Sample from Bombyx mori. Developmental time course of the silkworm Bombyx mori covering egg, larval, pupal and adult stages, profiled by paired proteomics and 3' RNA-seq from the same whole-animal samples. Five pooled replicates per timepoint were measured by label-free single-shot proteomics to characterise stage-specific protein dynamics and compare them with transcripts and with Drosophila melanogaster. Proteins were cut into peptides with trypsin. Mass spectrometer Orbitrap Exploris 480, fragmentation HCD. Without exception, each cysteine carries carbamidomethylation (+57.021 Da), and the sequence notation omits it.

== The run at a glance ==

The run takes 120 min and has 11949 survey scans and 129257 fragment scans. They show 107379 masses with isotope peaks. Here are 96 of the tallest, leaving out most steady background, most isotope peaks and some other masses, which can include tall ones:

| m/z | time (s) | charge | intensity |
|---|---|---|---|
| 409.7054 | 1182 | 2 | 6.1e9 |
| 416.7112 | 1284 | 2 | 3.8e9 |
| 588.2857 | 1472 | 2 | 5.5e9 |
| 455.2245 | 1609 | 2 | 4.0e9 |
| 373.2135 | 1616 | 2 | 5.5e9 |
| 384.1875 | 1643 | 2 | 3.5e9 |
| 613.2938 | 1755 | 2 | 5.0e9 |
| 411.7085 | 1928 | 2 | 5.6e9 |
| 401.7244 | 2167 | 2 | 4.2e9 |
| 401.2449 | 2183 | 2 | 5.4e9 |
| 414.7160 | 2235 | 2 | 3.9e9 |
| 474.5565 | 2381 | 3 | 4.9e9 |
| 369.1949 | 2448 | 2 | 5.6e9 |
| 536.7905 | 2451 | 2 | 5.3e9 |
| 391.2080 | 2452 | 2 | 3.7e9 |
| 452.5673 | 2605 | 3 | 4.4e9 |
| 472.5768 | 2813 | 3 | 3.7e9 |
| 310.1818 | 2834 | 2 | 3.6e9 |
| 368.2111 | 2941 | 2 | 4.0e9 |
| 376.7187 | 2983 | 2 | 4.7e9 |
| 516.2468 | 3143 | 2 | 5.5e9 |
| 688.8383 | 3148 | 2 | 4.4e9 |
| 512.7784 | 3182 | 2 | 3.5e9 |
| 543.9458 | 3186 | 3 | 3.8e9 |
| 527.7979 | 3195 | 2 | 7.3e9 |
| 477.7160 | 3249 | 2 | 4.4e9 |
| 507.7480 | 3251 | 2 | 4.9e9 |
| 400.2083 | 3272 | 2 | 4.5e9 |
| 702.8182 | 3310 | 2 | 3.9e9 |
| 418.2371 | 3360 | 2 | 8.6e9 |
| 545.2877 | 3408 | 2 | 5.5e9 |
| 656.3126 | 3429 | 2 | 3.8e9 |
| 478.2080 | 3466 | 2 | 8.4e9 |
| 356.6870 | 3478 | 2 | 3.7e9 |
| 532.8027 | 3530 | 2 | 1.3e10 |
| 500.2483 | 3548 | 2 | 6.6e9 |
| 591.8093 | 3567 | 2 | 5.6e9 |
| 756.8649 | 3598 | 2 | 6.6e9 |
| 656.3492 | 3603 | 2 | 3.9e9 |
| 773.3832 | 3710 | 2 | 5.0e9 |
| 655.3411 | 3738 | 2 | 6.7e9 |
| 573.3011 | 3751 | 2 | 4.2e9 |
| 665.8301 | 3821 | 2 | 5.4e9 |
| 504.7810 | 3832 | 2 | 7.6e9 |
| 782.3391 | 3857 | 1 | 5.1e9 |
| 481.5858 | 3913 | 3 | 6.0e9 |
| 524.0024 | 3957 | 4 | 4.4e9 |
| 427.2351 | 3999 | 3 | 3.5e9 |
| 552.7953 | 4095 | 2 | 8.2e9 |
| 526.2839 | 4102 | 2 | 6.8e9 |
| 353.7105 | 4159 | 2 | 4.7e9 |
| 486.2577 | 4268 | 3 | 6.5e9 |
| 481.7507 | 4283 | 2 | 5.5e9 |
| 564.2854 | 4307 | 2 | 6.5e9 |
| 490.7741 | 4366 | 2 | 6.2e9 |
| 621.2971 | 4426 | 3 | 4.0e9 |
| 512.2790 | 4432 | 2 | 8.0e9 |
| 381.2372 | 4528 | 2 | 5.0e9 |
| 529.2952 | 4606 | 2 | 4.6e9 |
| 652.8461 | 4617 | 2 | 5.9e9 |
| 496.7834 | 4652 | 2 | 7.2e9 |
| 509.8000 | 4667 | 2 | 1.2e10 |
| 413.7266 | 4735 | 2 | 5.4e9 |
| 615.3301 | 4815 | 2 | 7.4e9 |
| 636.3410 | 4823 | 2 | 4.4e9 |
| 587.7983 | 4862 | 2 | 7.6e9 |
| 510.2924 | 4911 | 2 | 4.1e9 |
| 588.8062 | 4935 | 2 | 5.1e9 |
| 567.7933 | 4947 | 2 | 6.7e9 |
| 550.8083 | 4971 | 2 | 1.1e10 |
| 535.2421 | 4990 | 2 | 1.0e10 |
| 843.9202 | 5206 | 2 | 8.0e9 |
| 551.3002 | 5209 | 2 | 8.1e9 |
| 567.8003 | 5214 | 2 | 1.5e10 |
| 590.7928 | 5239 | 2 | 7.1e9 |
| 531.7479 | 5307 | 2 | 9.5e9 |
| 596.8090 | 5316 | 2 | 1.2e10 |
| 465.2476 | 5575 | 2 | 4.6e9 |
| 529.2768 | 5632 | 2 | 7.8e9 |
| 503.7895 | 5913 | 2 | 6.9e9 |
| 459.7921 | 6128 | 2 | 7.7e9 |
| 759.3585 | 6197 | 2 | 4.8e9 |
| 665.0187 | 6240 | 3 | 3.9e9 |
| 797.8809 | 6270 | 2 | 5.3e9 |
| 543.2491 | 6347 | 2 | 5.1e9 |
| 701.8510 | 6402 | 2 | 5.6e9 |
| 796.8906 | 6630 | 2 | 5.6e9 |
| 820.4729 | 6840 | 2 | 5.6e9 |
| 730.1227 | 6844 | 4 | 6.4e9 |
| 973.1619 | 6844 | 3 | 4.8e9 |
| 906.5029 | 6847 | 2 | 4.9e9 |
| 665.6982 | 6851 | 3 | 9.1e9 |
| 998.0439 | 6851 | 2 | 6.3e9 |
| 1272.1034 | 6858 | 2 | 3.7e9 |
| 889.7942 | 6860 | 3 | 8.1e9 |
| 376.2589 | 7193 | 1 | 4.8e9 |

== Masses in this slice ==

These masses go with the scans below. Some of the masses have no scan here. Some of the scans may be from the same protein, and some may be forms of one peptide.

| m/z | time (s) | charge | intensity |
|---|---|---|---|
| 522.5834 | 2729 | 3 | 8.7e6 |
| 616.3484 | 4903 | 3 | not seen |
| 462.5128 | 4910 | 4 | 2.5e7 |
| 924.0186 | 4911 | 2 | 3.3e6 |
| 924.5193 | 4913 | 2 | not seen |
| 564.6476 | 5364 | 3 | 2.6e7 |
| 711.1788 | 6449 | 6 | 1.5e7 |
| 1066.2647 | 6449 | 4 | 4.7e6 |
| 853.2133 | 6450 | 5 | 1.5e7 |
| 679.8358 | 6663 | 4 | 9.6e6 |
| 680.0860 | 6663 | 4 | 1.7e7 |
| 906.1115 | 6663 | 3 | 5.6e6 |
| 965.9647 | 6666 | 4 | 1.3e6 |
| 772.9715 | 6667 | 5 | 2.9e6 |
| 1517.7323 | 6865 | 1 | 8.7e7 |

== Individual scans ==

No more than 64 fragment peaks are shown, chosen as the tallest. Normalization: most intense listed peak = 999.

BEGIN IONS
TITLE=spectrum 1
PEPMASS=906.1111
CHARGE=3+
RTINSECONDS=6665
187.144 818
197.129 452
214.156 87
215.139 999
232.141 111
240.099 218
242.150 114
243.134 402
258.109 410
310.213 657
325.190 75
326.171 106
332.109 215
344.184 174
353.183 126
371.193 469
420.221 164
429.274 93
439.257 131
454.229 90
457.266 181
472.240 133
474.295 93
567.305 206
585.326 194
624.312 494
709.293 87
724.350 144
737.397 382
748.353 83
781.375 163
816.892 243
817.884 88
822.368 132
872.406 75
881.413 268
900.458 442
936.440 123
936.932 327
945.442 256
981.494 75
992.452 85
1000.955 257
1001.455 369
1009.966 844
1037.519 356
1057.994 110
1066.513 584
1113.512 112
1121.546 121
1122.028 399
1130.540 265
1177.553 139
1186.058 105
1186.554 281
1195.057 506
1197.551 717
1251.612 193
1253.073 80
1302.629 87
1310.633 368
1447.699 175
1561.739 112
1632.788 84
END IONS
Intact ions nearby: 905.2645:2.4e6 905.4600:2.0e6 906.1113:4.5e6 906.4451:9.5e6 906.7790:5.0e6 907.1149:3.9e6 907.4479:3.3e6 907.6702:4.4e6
Likeliest peptide: LTIEQIEQEANHICHYLGFSSAR
Match probability: 99%
Close rivals: -
Identified fragments:
* 215.139 = b2
* 1009.966 = y17^2+
* 187.144 = a2
* 1197.551 = y10
* 310.213 = b3-18
* 1066.513 = y18^2+
* 1195.057 = y20^2+
* 624.312 = y6
* 371.193 = int(IEQ)
* 197.129 = b2-18
* 900.458 = y8
* 258.109 = int(EQ)
* 243.134 = int(IE)
* 1122.028 = y19-17^2+
* 737.397 = y7
* 1001.455 = y17-17^2+
* 1310.633 = y11
* 1037.519 = y9
* 936.932 = y16-17^2+
* 1186.554 = y20-17^2+
* 881.413 = y15^2+
* 1130.540 = y19^2+
* 1000.955 = y17-18^2+
* 945.442 = y16^2+
* 816.892 = y14^2+
* 240.099 = int(EQ-18)
* 585.326 = b5
* 457.266 = b4
* 1447.699 = y12
* 344.184 = int(TIE)
* 420.221 = y4
* 781.375 = y13^2+
* 724.350 = y12^2+
* 472.240 = int(TIEQ)
* 439.257 = b4-18
* 353.183 = int(IEQ-18)
* 936.440 = y16-18^2+
* 242.150 = int(QI)
* 1561.739 = y13
* 1057.994 = y18-17^2+
* 326.171 = int(TIE-18)
* 1186.058 = y20-18^2+
* 429.274 = a4
* 214.156 = int(QI-28)
* 1632.788 = y14
* 872.406 = y15-18^2+

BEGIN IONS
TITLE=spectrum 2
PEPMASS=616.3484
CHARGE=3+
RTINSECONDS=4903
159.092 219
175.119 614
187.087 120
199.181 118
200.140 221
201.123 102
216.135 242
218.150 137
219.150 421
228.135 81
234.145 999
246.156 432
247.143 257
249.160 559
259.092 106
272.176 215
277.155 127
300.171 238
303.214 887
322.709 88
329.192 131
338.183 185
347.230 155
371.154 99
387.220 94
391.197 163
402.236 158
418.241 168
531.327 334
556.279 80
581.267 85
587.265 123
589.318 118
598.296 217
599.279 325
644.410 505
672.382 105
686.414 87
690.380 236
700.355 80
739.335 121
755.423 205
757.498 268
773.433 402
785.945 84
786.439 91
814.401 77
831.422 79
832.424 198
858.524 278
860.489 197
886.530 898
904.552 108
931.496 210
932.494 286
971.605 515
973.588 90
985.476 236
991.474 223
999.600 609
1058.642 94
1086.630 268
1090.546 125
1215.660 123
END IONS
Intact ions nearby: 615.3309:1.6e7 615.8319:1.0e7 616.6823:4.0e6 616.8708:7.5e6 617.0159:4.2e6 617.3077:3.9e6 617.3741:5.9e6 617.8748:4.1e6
Likeliest peptide: YINIKEDDVLLIDKR
Match probability: 99%
Close rivals: -
Identified fragments:
* 303.214 = y2
* 175.119 = y1
* 249.160 = a2
* 644.410 = y5
* 531.327 = y4
* 757.498 = y6
* 991.474 = b8
* 418.241 = y3
* 391.197 = b3
* 277.155 = b2
* 1090.546 = b9
* 1215.660 = y10
* 672.382 = y11^2+
* 322.709 = y5^2+
* 785.945 = y13^2+

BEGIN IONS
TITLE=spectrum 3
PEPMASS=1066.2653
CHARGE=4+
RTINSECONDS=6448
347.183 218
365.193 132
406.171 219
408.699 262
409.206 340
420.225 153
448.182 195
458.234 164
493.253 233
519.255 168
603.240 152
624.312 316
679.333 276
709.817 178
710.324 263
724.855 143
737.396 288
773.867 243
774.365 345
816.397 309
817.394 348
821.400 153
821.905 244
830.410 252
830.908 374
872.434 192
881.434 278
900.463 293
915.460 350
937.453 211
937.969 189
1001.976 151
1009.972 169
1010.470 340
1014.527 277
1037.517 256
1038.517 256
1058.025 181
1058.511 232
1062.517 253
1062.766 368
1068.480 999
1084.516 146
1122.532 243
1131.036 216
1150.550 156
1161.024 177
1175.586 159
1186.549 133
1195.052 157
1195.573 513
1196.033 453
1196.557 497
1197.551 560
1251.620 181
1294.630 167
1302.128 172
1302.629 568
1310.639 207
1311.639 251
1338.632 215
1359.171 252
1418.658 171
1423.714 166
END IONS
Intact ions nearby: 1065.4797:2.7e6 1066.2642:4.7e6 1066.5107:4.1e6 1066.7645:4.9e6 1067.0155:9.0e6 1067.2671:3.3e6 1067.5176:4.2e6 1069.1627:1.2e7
Compared with scan 1, this peptide measures about 1545.72 Da heavier. Recurring here: that scan's y6, y7, y8, y9, y10, y11, y17^2+ and y20^2+.
Likeliest peptide: HLNQWHVVCEDKLTIEQIEQEANHICHYLGFSSAR
Match probability: 99%
Close rivals: -
Identified fragments:
* 1197.551 = y10
* 830.908 = b13^2+ iso1
* 915.460 = b7
* 774.365 = b12^2+ iso1
* 1010.470 = y17^2+ iso1
* 624.312 = y6
* 816.397 = b6
* 900.463 = y8
* 737.396 = y7
* 1014.527 = b8
* 679.333 = b5
* 710.324 = b11^2+ iso1
* 408.699 = b6^2+
* 1038.517 = y9 iso1
* 1037.517 = y9
* 830.410 = b13^2+
* 1311.639 = y11 iso1
* 821.905 = b13-17^2+
* 773.867 = b12^2+
* 493.253 = b4
* 347.183 = b3-18
* 1310.639 = y11
* 872.434 = b14-17^2+
* 1251.620 = y21^2+
* 709.817 = b11^2+
* 1302.128 = y22^2+
* 1009.972 = y17^2+
* 519.255 = y9^2+
* 458.234 = b7^2+
* 1195.052 = y20^2+
* 821.400 = b13-18^2+
* 420.225 = y4
* 1186.549 = y20-17^2+
* 365.193 = b3

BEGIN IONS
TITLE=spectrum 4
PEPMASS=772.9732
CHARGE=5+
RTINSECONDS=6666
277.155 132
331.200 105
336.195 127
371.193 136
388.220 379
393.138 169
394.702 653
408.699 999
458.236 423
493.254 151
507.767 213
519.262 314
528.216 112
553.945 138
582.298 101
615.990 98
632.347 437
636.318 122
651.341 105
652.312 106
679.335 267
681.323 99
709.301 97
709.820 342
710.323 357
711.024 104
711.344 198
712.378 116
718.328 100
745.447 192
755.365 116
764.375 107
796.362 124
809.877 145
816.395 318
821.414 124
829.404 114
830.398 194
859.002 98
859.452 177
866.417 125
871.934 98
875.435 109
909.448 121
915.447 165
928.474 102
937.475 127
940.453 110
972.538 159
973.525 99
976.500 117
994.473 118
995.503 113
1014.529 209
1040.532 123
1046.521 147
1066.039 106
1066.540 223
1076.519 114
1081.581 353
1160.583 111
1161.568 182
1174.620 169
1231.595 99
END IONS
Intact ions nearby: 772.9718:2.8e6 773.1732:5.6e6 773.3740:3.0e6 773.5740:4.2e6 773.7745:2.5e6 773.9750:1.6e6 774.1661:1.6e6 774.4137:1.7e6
Relative to scan 3, this peptide measures about 401.20 Da lighter. The peaks in common include that scan's b5, b6, b6^2+, b7, b7^2+, b8, b11^2+ and b13^2+. Moved by the same mass, divided by the ion's charge: scan 3's y7 to 336.195 (y3 here), y9 to 636.318 (y5 here), y10 to 796.362 (y6 here), y11 to 909.448 (y7 here), y20^2+ to 994.473 (y16^2+ here).
Likeliest peptide: HLNQWHVVCEDKLTIEQIEQEANHICHYLGF
Match probability: 90%
Close rivals: -
Identified fragments:
* 408.699 = b6^2+
* 458.236 = b7^2+
* 710.323 = b11^2+ iso1
* 709.820 = b11^2+
* 816.395 = b6
* 679.335 = b5
* 1066.540 = b17^2+ iso1
* 507.767 = b8^2+
* 1014.529 = b8
* 830.398 = b13^2+
* 915.447 = b7
* 493.254 = b4
* 553.945 = b13^3+
* 371.193 = int(IEQ)
* 937.475 = b15^2+
* 336.195 = y3
* 796.362 = y6
* 821.414 = b13-18^2+
* 636.318 = y5
* 909.448 = y7
* 994.473 = y16^2+
* 652.312 = b10^2+
* 1066.039 = b17^2+
* 651.341 = a5
* 711.024 = b17^3+
* 928.474 = b15-18^2+
* 1231.595 = y10
* 871.934 = b14-18^2+

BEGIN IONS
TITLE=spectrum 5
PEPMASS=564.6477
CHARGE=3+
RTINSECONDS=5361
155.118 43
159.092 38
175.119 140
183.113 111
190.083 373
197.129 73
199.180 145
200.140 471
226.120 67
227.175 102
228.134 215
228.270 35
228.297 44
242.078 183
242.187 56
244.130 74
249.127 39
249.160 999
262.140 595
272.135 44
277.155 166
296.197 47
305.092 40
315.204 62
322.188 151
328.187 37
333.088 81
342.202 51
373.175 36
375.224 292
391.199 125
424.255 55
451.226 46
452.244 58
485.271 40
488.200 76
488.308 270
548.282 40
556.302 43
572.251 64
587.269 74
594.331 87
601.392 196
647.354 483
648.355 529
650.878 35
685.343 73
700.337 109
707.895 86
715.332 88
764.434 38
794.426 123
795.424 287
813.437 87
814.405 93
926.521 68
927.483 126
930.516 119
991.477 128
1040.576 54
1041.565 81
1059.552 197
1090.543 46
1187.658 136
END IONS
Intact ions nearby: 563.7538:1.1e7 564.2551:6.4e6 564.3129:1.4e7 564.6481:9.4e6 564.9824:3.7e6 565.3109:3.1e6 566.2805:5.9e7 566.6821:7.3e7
Likeliest peptide: YINIKEDDVLLIDK selected as M+1
Match probability: 99%
Close rivals: -
Identified fragments:
* 249.160 = a2
* 262.140 = y2
* 200.140 = int(IN-28)
* 375.224 = y3
* 488.308 = y4
* 228.134 = int(IN)
* 1059.552 = y9
* 601.392 = y5
* 277.155 = b2
* 199.180 = int(LL-28)
* 1187.658 = y10
* 991.477 = b8
* 391.199 = b3
* 930.516 = y8
* 227.175 = int(LL)
* 594.331 = y10^2+
* 707.895 = y12^2+
* 488.200 = int(KEDD)
* 244.130 = y2-18
* 242.187 = int(IK)
* 342.202 = int(LID)
* 1090.543 = b9
* 485.271 = int(NIKE)
* 764.434 = y13^2+
* 328.187 = int(DVL)
* 373.175 = int(KED)
* 650.878 = y11^2+

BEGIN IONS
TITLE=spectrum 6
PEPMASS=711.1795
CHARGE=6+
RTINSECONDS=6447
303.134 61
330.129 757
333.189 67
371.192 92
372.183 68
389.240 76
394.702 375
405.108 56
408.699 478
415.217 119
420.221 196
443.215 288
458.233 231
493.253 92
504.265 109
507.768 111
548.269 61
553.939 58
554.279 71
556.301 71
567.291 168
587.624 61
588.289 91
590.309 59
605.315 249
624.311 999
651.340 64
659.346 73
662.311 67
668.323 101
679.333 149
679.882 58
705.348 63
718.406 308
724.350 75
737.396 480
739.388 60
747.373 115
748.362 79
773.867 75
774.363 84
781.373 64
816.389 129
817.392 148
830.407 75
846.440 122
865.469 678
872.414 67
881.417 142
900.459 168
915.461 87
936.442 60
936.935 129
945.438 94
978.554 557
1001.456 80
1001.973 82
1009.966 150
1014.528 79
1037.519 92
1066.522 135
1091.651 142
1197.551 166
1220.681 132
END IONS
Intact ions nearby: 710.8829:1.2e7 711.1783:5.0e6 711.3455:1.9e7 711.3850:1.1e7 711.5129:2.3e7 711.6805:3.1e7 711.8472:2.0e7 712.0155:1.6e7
Same neutral mass as scan 3, at another charge and at about the same time. Shared peaks include scan 3's b13^2+, y4, y6, y7, y8, y9, y10 and y17^2+.
Likeliest peptide: HLNQWHVVCEDKLTIEQIEQEANHICHYLGFSSAR
Match probability: 99%
Close rivals: -
Identified fragments:
* 624.311 = y6
* 737.396 = y7
* 408.699 = b6^2+
* 458.233 = b7^2+
* 420.221 = y4
* 900.459 = y8
* 567.291 = y5
* 1197.551 = y10
* 1009.966 = y17^2+
* 679.333 = b5
* 881.417 = y15^2+
* 816.389 = b6
* 936.935 = y16-17^2+
* 507.768 = b8^2+
* 945.438 = y16^2+
* 493.253 = b4
* 1037.519 = y9
* 371.192 = int(IEQ)
* 915.461 = b7
* 774.363 = b12^2+ iso1
* 1001.456 = y17-17^2+
* 1014.528 = b8
* 830.407 = b13^2+
* 724.350 = y12^2+
* 773.867 = b12^2+
* 333.189 = y3
* 662.311 = b5-17
* 872.414 = b14-17^2+
* 651.340 = a5
* 781.373 = y13^2+
* 587.624 = b14^3+
* 936.442 = y16-18^2+
* 553.939 = b13^3+
* 405.108 = int(CED)
Likely also present: AEEILFLTDIEK/2 at m/z 710.89, with b3 330.129, y3 389.240, b4 443.215, y4 504.265, b5 556.301, y5 605.315, y7 865.469, y8 978.554, y10 1220.681

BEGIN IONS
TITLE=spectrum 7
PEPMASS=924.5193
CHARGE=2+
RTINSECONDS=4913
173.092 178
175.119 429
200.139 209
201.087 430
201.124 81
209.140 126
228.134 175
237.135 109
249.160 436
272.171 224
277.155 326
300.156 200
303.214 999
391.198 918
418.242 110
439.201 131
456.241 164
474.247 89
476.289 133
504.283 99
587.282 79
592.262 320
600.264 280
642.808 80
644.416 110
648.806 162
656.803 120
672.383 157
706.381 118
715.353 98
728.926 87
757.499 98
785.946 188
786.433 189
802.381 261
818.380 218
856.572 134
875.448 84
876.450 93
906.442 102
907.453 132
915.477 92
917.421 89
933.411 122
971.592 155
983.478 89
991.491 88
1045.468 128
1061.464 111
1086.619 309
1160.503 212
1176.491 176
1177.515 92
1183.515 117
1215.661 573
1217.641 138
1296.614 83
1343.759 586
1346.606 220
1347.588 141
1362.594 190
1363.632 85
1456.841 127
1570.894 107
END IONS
Likeliest peptide: YINIKEDDVLLIDKR selected as M+1
Match probability: 99%
Close rivals: -
Identified fragments:
* 303.214 = y2
* 391.198 = b3
* 1343.759 = y11
* 1215.661 = y10
* 249.160 = a2
* 175.119 = y1
* 277.155 = b2
* 1086.619 = y9
* 200.139 = int(IN-28)
* 785.946 = y13^2+
* 228.134 = int(IN)
* 672.383 = y11^2+
* 971.592 = y8
* 856.572 = y7
* 476.289 = a4
* 1456.841 = y12
* 418.242 = y3
* 644.416 = y5
* 1570.894 = y13
* 504.283 = b4
* 757.499 = y6
* 876.450 = b7
* 728.926 = y12^2+

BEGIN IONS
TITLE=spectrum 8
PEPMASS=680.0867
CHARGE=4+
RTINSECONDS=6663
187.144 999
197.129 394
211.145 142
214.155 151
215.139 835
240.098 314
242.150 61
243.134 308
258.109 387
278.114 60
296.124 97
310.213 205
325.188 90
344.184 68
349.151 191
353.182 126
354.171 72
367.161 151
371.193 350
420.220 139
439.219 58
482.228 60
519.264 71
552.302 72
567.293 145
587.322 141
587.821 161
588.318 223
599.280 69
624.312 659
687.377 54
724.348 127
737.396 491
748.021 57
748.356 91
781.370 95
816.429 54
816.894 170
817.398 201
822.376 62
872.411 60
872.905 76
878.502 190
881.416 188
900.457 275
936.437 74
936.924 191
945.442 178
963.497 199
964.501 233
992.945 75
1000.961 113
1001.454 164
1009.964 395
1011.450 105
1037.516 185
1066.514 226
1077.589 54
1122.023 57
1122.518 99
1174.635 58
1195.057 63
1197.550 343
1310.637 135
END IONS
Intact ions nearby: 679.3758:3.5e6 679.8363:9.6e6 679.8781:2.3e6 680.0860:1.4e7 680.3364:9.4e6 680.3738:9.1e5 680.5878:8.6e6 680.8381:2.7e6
Likeliest peptide: LTIEQIEQEANHICHYLGFSSAR selected as M+1
Match probability: 99%
Close rivals: -
Identified fragments:
* 187.144 = a2
* 215.139 = b2
* 624.312 = y6
* 737.396 = y7
* 1009.964 = y17^2+
* 197.129 = b2-18
* 258.109 = int(EQ)
* 371.193 = int(IEQ)
* 1197.550 = y10
* 240.098 = int(EQ-18)
* 243.134 = int(IE)
* 900.457 = y8
* 1066.514 = y18^2+
* 310.213 = b3-18
* 817.398 = y14^2+ iso1
* 936.924 = y16-17^2+
* 881.416 = y15^2+
* 1037.516 = y9
* 945.442 = y16^2+
* 816.894 = y14^2+
* 1001.454 = y17-17^2+
* 214.155 = int(QI-28)
* 567.293 = y5
* 420.220 = y4
* 1310.637 = y11
* 724.348 = y12^2+
* 353.182 = int(IEQ-18)
* 1000.961 = y17-18^2+
* 1122.518 = y19-17^2+ iso1
* 781.370 = y13^2+
* 872.905 = y15-17^2+
* 936.437 = y16-18^2+
* 519.264 = y9^2+
* 599.280 = y10^2+
* 344.184 = int(TIE)
* 1195.057 = y20^2+
* 242.150 = int(QI)
* 872.411 = y15-18^2+
* 1122.023 = y19-17^2+

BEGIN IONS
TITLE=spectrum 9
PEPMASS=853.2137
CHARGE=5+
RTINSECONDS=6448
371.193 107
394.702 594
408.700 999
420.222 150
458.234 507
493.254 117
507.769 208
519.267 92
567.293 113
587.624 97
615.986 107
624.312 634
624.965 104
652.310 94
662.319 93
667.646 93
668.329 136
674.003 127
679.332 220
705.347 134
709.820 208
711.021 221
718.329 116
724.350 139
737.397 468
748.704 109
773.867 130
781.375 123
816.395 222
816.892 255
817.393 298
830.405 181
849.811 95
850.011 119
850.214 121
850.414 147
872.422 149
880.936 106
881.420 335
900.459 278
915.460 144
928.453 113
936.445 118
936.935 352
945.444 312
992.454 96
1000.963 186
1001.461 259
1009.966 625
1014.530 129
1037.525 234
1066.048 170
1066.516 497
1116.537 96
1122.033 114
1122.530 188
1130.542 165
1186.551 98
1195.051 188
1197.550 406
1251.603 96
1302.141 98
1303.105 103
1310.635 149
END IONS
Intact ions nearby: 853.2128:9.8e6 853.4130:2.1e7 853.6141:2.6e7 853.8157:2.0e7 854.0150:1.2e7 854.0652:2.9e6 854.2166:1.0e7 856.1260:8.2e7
The same neutral mass as scan 3, in a different charge state and at about the same time. Shared peaks include that scan's y9, y9^2+, y10, y11, y17^2+, y20^2+, y21^2+ and y22^2+.
Likeliest peptide: HLNQWHVVCEDKLTIEQIEQEANHICHYLGFSSAR
Match probability: 99%
Close rivals: -
Identified fragments:
* 408.700 = b6^2+
* 624.312 = y6
* 1009.966 = y17^2+
* 458.234 = b7^2+
* 1066.516 = y18^2+
* 737.397 = y7
* 1197.550 = y10
* 936.935 = y16-17^2+
* 881.420 = y15^2+
* 945.444 = y16^2+
* 817.393 = y14^2+ iso1
* 900.459 = y8
* 1001.461 = y17-17^2+
* 816.892 = y14^2+
* 1037.525 = y9
* 816.395 = b6
* 711.021 = b17^3+
* 679.332 = b5
* 709.820 = b11^2+
* 507.769 = b8^2+
* 1122.530 = y19-17^2+ iso1
* 1195.051 = y20^2+
* 1000.963 = y17-18^2+
* 830.405 = b13^2+
* 1130.542 = y19^2+
* 420.222 = y4
* 872.422 = b14-17^2+
* 1310.635 = y11
* 850.414 = parent-17^5+ iso3
* 915.460 = b7
* 724.350 = y12^2+
* 668.329 = b16^3+
* 773.867 = b12^2+
* 1014.530 = b8
* 781.375 = y13^2+
* 850.214 = parent-17^5+ iso2
* 850.011 = parent-17^5+ iso1
* 936.445 = y16-18^2+
* 493.254 = b4
* 1122.033 = y19-17^2+
* 567.293 = y5
* 371.193 = int(IEQ)
* 880.936 = b14^2+
* 1186.551 = y20-17^2+
* 1302.141 = y22^2+
* 587.624 = b14^3+
* 1251.603 = y21^2+
* 1116.537 = y28^3+
* 849.811 = parent-17^5+
* 652.310 = b10^2+
* 519.267 = y9^2+

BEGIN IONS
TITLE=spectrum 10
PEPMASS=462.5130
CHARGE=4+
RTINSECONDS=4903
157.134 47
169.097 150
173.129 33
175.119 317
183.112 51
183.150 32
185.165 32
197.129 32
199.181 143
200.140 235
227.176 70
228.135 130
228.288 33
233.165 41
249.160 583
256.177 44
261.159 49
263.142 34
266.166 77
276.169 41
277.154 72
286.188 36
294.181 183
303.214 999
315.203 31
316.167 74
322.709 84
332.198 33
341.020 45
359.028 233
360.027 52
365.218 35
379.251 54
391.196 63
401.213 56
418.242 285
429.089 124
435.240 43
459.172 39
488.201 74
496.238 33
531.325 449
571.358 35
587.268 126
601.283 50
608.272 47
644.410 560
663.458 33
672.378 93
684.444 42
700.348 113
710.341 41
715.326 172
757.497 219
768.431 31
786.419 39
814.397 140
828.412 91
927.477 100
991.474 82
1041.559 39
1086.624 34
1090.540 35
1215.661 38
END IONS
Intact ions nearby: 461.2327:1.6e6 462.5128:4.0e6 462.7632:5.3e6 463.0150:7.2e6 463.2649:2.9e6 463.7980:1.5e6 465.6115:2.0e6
The same neutral mass as scan 2, at another charge and at about the same time. Shared peaks include scan 2's y2, y3, y4, y5, y5^2+, y6, y10 and y11^2+.
Likeliest peptide: YINIKEDDVLLIDKR
Match probability: 99%
Close rivals: -
Identified fragments:
* 303.214 = y2
* 249.160 = a2
* 644.410 = y5
* 531.325 = y4
* 175.119 = y1
* 418.242 = y3
* 200.140 = int(IN-28)
* 757.497 = y6
* 199.181 = int(LL-28)
* 228.135 = int(IN)
* 672.378 = y11^2+
* 322.709 = y5^2+
* 991.474 = b8
* 266.166 = y4^2+
* 488.201 = int(KEDD)
* 277.154 = b2
* 227.176 = int(LL)
* 391.196 = b3
* 401.213 = y3-17
* 379.251 = y6^2+
* 459.172 = int(EDDV)
* 1215.661 = y10
* 286.188 = y7^3+
* 1090.540 = b9
* 1086.624 = y9
* 496.238 = b8^2+

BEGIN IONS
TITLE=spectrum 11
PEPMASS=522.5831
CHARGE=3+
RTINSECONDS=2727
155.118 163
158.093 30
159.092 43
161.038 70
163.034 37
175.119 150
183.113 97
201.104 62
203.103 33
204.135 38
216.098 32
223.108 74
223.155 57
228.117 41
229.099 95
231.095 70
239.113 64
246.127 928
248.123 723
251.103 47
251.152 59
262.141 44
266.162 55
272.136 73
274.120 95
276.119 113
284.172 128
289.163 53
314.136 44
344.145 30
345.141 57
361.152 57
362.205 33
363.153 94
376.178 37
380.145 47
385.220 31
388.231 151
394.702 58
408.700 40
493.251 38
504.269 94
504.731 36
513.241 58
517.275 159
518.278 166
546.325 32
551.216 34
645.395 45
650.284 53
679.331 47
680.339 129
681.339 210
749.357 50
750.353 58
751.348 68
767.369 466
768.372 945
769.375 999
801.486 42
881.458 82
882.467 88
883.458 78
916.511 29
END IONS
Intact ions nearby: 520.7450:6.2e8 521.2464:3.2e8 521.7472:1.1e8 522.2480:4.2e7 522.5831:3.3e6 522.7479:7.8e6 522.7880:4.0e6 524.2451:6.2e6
Likeliest peptide: HLNQWHVVCEDK selected as M+1
Match probability: 80%
Close rivals: other (confidence 20%)
Identified fragments:
* 680.339 = b5 iso1
* 251.152 = b2
* 223.155 = a2
* 650.284 = y5
* 749.357 = y6
* 679.331 = b5
* 262.141 = y2
* 159.092 = imm W
* 408.700 = b6^2+
* 493.251 = b4
* 551.216 = y4

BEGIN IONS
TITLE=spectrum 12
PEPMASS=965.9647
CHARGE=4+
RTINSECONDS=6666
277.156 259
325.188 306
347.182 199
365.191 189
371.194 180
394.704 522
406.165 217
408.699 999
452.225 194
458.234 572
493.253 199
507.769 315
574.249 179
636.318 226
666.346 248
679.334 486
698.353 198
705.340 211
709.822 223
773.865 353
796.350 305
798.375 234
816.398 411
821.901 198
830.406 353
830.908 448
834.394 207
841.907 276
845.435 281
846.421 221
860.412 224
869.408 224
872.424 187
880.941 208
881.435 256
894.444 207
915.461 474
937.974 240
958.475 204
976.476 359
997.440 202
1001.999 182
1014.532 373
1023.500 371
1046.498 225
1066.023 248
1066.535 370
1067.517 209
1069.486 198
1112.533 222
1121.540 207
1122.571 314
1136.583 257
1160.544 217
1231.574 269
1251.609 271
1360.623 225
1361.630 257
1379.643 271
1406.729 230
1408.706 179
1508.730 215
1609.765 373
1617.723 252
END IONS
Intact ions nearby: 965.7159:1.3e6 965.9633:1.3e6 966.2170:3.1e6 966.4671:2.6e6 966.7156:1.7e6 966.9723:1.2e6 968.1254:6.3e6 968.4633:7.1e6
Same neutral mass as scan 4, in a different charge state and at about the same time. The peaks in common include that scan's b8, b8^2+, b11^2+, b13^2+, b17^2+, y5, y6 and y10.
Likeliest peptide: HLNQWHVVCEDKLTIEQIEQEANHICHYLGF
Match probability: 99%
Close rivals: -
Identified fragments:
* 408.699 = b6^2+
* 458.234 = b7^2+
* 679.334 = b5
* 915.461 = b7
* 830.908 = b13^2+ iso1
* 816.398 = b6
* 1014.532 = b8
* 830.406 = b13^2+
* 773.865 = b12^2+
* 507.769 = b8^2+
* 1122.571 = b18^2+
* 796.350 = y6
* 1231.574 = y10
* 277.156 = int(YL)
* 1361.630 = y11 iso1
* 881.435 = b14^2+ iso1
* 1617.723 = y13
* 1066.023 = b17^2+
* 798.375 = b6-18
* 636.318 = y5
* 1360.623 = y11
* 1046.498 = y8
* 709.822 = b11^2+
* 1160.544 = y9
* 880.941 = b14^2+
* 1121.540 = b27^3+
* 347.182 = b3-18
* 493.253 = b4
* 821.901 = b13-17^2+
* 365.191 = b3
* 872.424 = b14-17^2+
* 1001.999 = b16^2+
* 371.194 = int(IEQ)
* 574.249 = int(ICHY)

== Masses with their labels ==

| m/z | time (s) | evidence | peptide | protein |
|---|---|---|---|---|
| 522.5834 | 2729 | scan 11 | HLNQWHVVCEDK selected as M+1 (uncertain) | Serine protease nudel (A0A8R2C6P3), if the peptide is right |
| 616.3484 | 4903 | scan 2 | YINIKEDDVLLIDKR | Serine protease nudel (A0A8R2C6P3) |
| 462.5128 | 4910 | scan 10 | YINIKEDDVLLIDKR | Serine protease nudel (A0A8R2C6P3) |
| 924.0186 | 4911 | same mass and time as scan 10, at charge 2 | YINIKEDDVLLIDKR | Serine protease nudel (A0A8R2C6P3) |
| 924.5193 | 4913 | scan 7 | YINIKEDDVLLIDKR selected as M+1 | Serine protease nudel (A0A8R2C6P3) |
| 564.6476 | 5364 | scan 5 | YINIKEDDVLLIDK selected as M+1 | Serine protease nudel (A0A8R2C6P3) |
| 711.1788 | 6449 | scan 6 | HLNQWHVVCEDKLTIEQIEQEANHICHYLGFSSAR | Serine protease nudel (A0A8R2C6P3) |
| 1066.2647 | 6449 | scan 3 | HLNQWHVVCEDKLTIEQIEQEANHICHYLGFSSAR | Serine protease nudel (A0A8R2C6P3) |
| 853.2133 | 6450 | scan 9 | HLNQWHVVCEDKLTIEQIEQEANHICHYLGFSSAR | Serine protease nudel (A0A8R2C6P3) |
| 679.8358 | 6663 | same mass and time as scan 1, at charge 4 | LTIEQIEQEANHICHYLGFSSAR | Serine protease nudel (A0A8R2C6P3) |
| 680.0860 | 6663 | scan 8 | LTIEQIEQEANHICHYLGFSSAR selected as M+1 | Serine protease nudel (A0A8R2C6P3) |
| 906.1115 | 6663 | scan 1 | LTIEQIEQEANHICHYLGFSSAR | Serine protease nudel (A0A8R2C6P3) |
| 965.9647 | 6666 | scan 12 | HLNQWHVVCEDKLTIEQIEQEANHICHYLGF | Serine protease nudel (A0A8R2C6P3) |
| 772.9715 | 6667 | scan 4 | HLNQWHVVCEDKLTIEQIEQEANHICHYLGF | Serine protease nudel (A0A8R2C6P3) |
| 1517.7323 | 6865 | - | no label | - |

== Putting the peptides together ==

- Scans 1, 2, 3, 4, 5, 6, 7, 8, 9, 10 and 12: 5 peptides of Serine protease nudel (692672, A0A8R2C6P3). These scans cover residues 1387-1421 and 1427-1441 of its 2014 residues. Scan 11 may belong here too.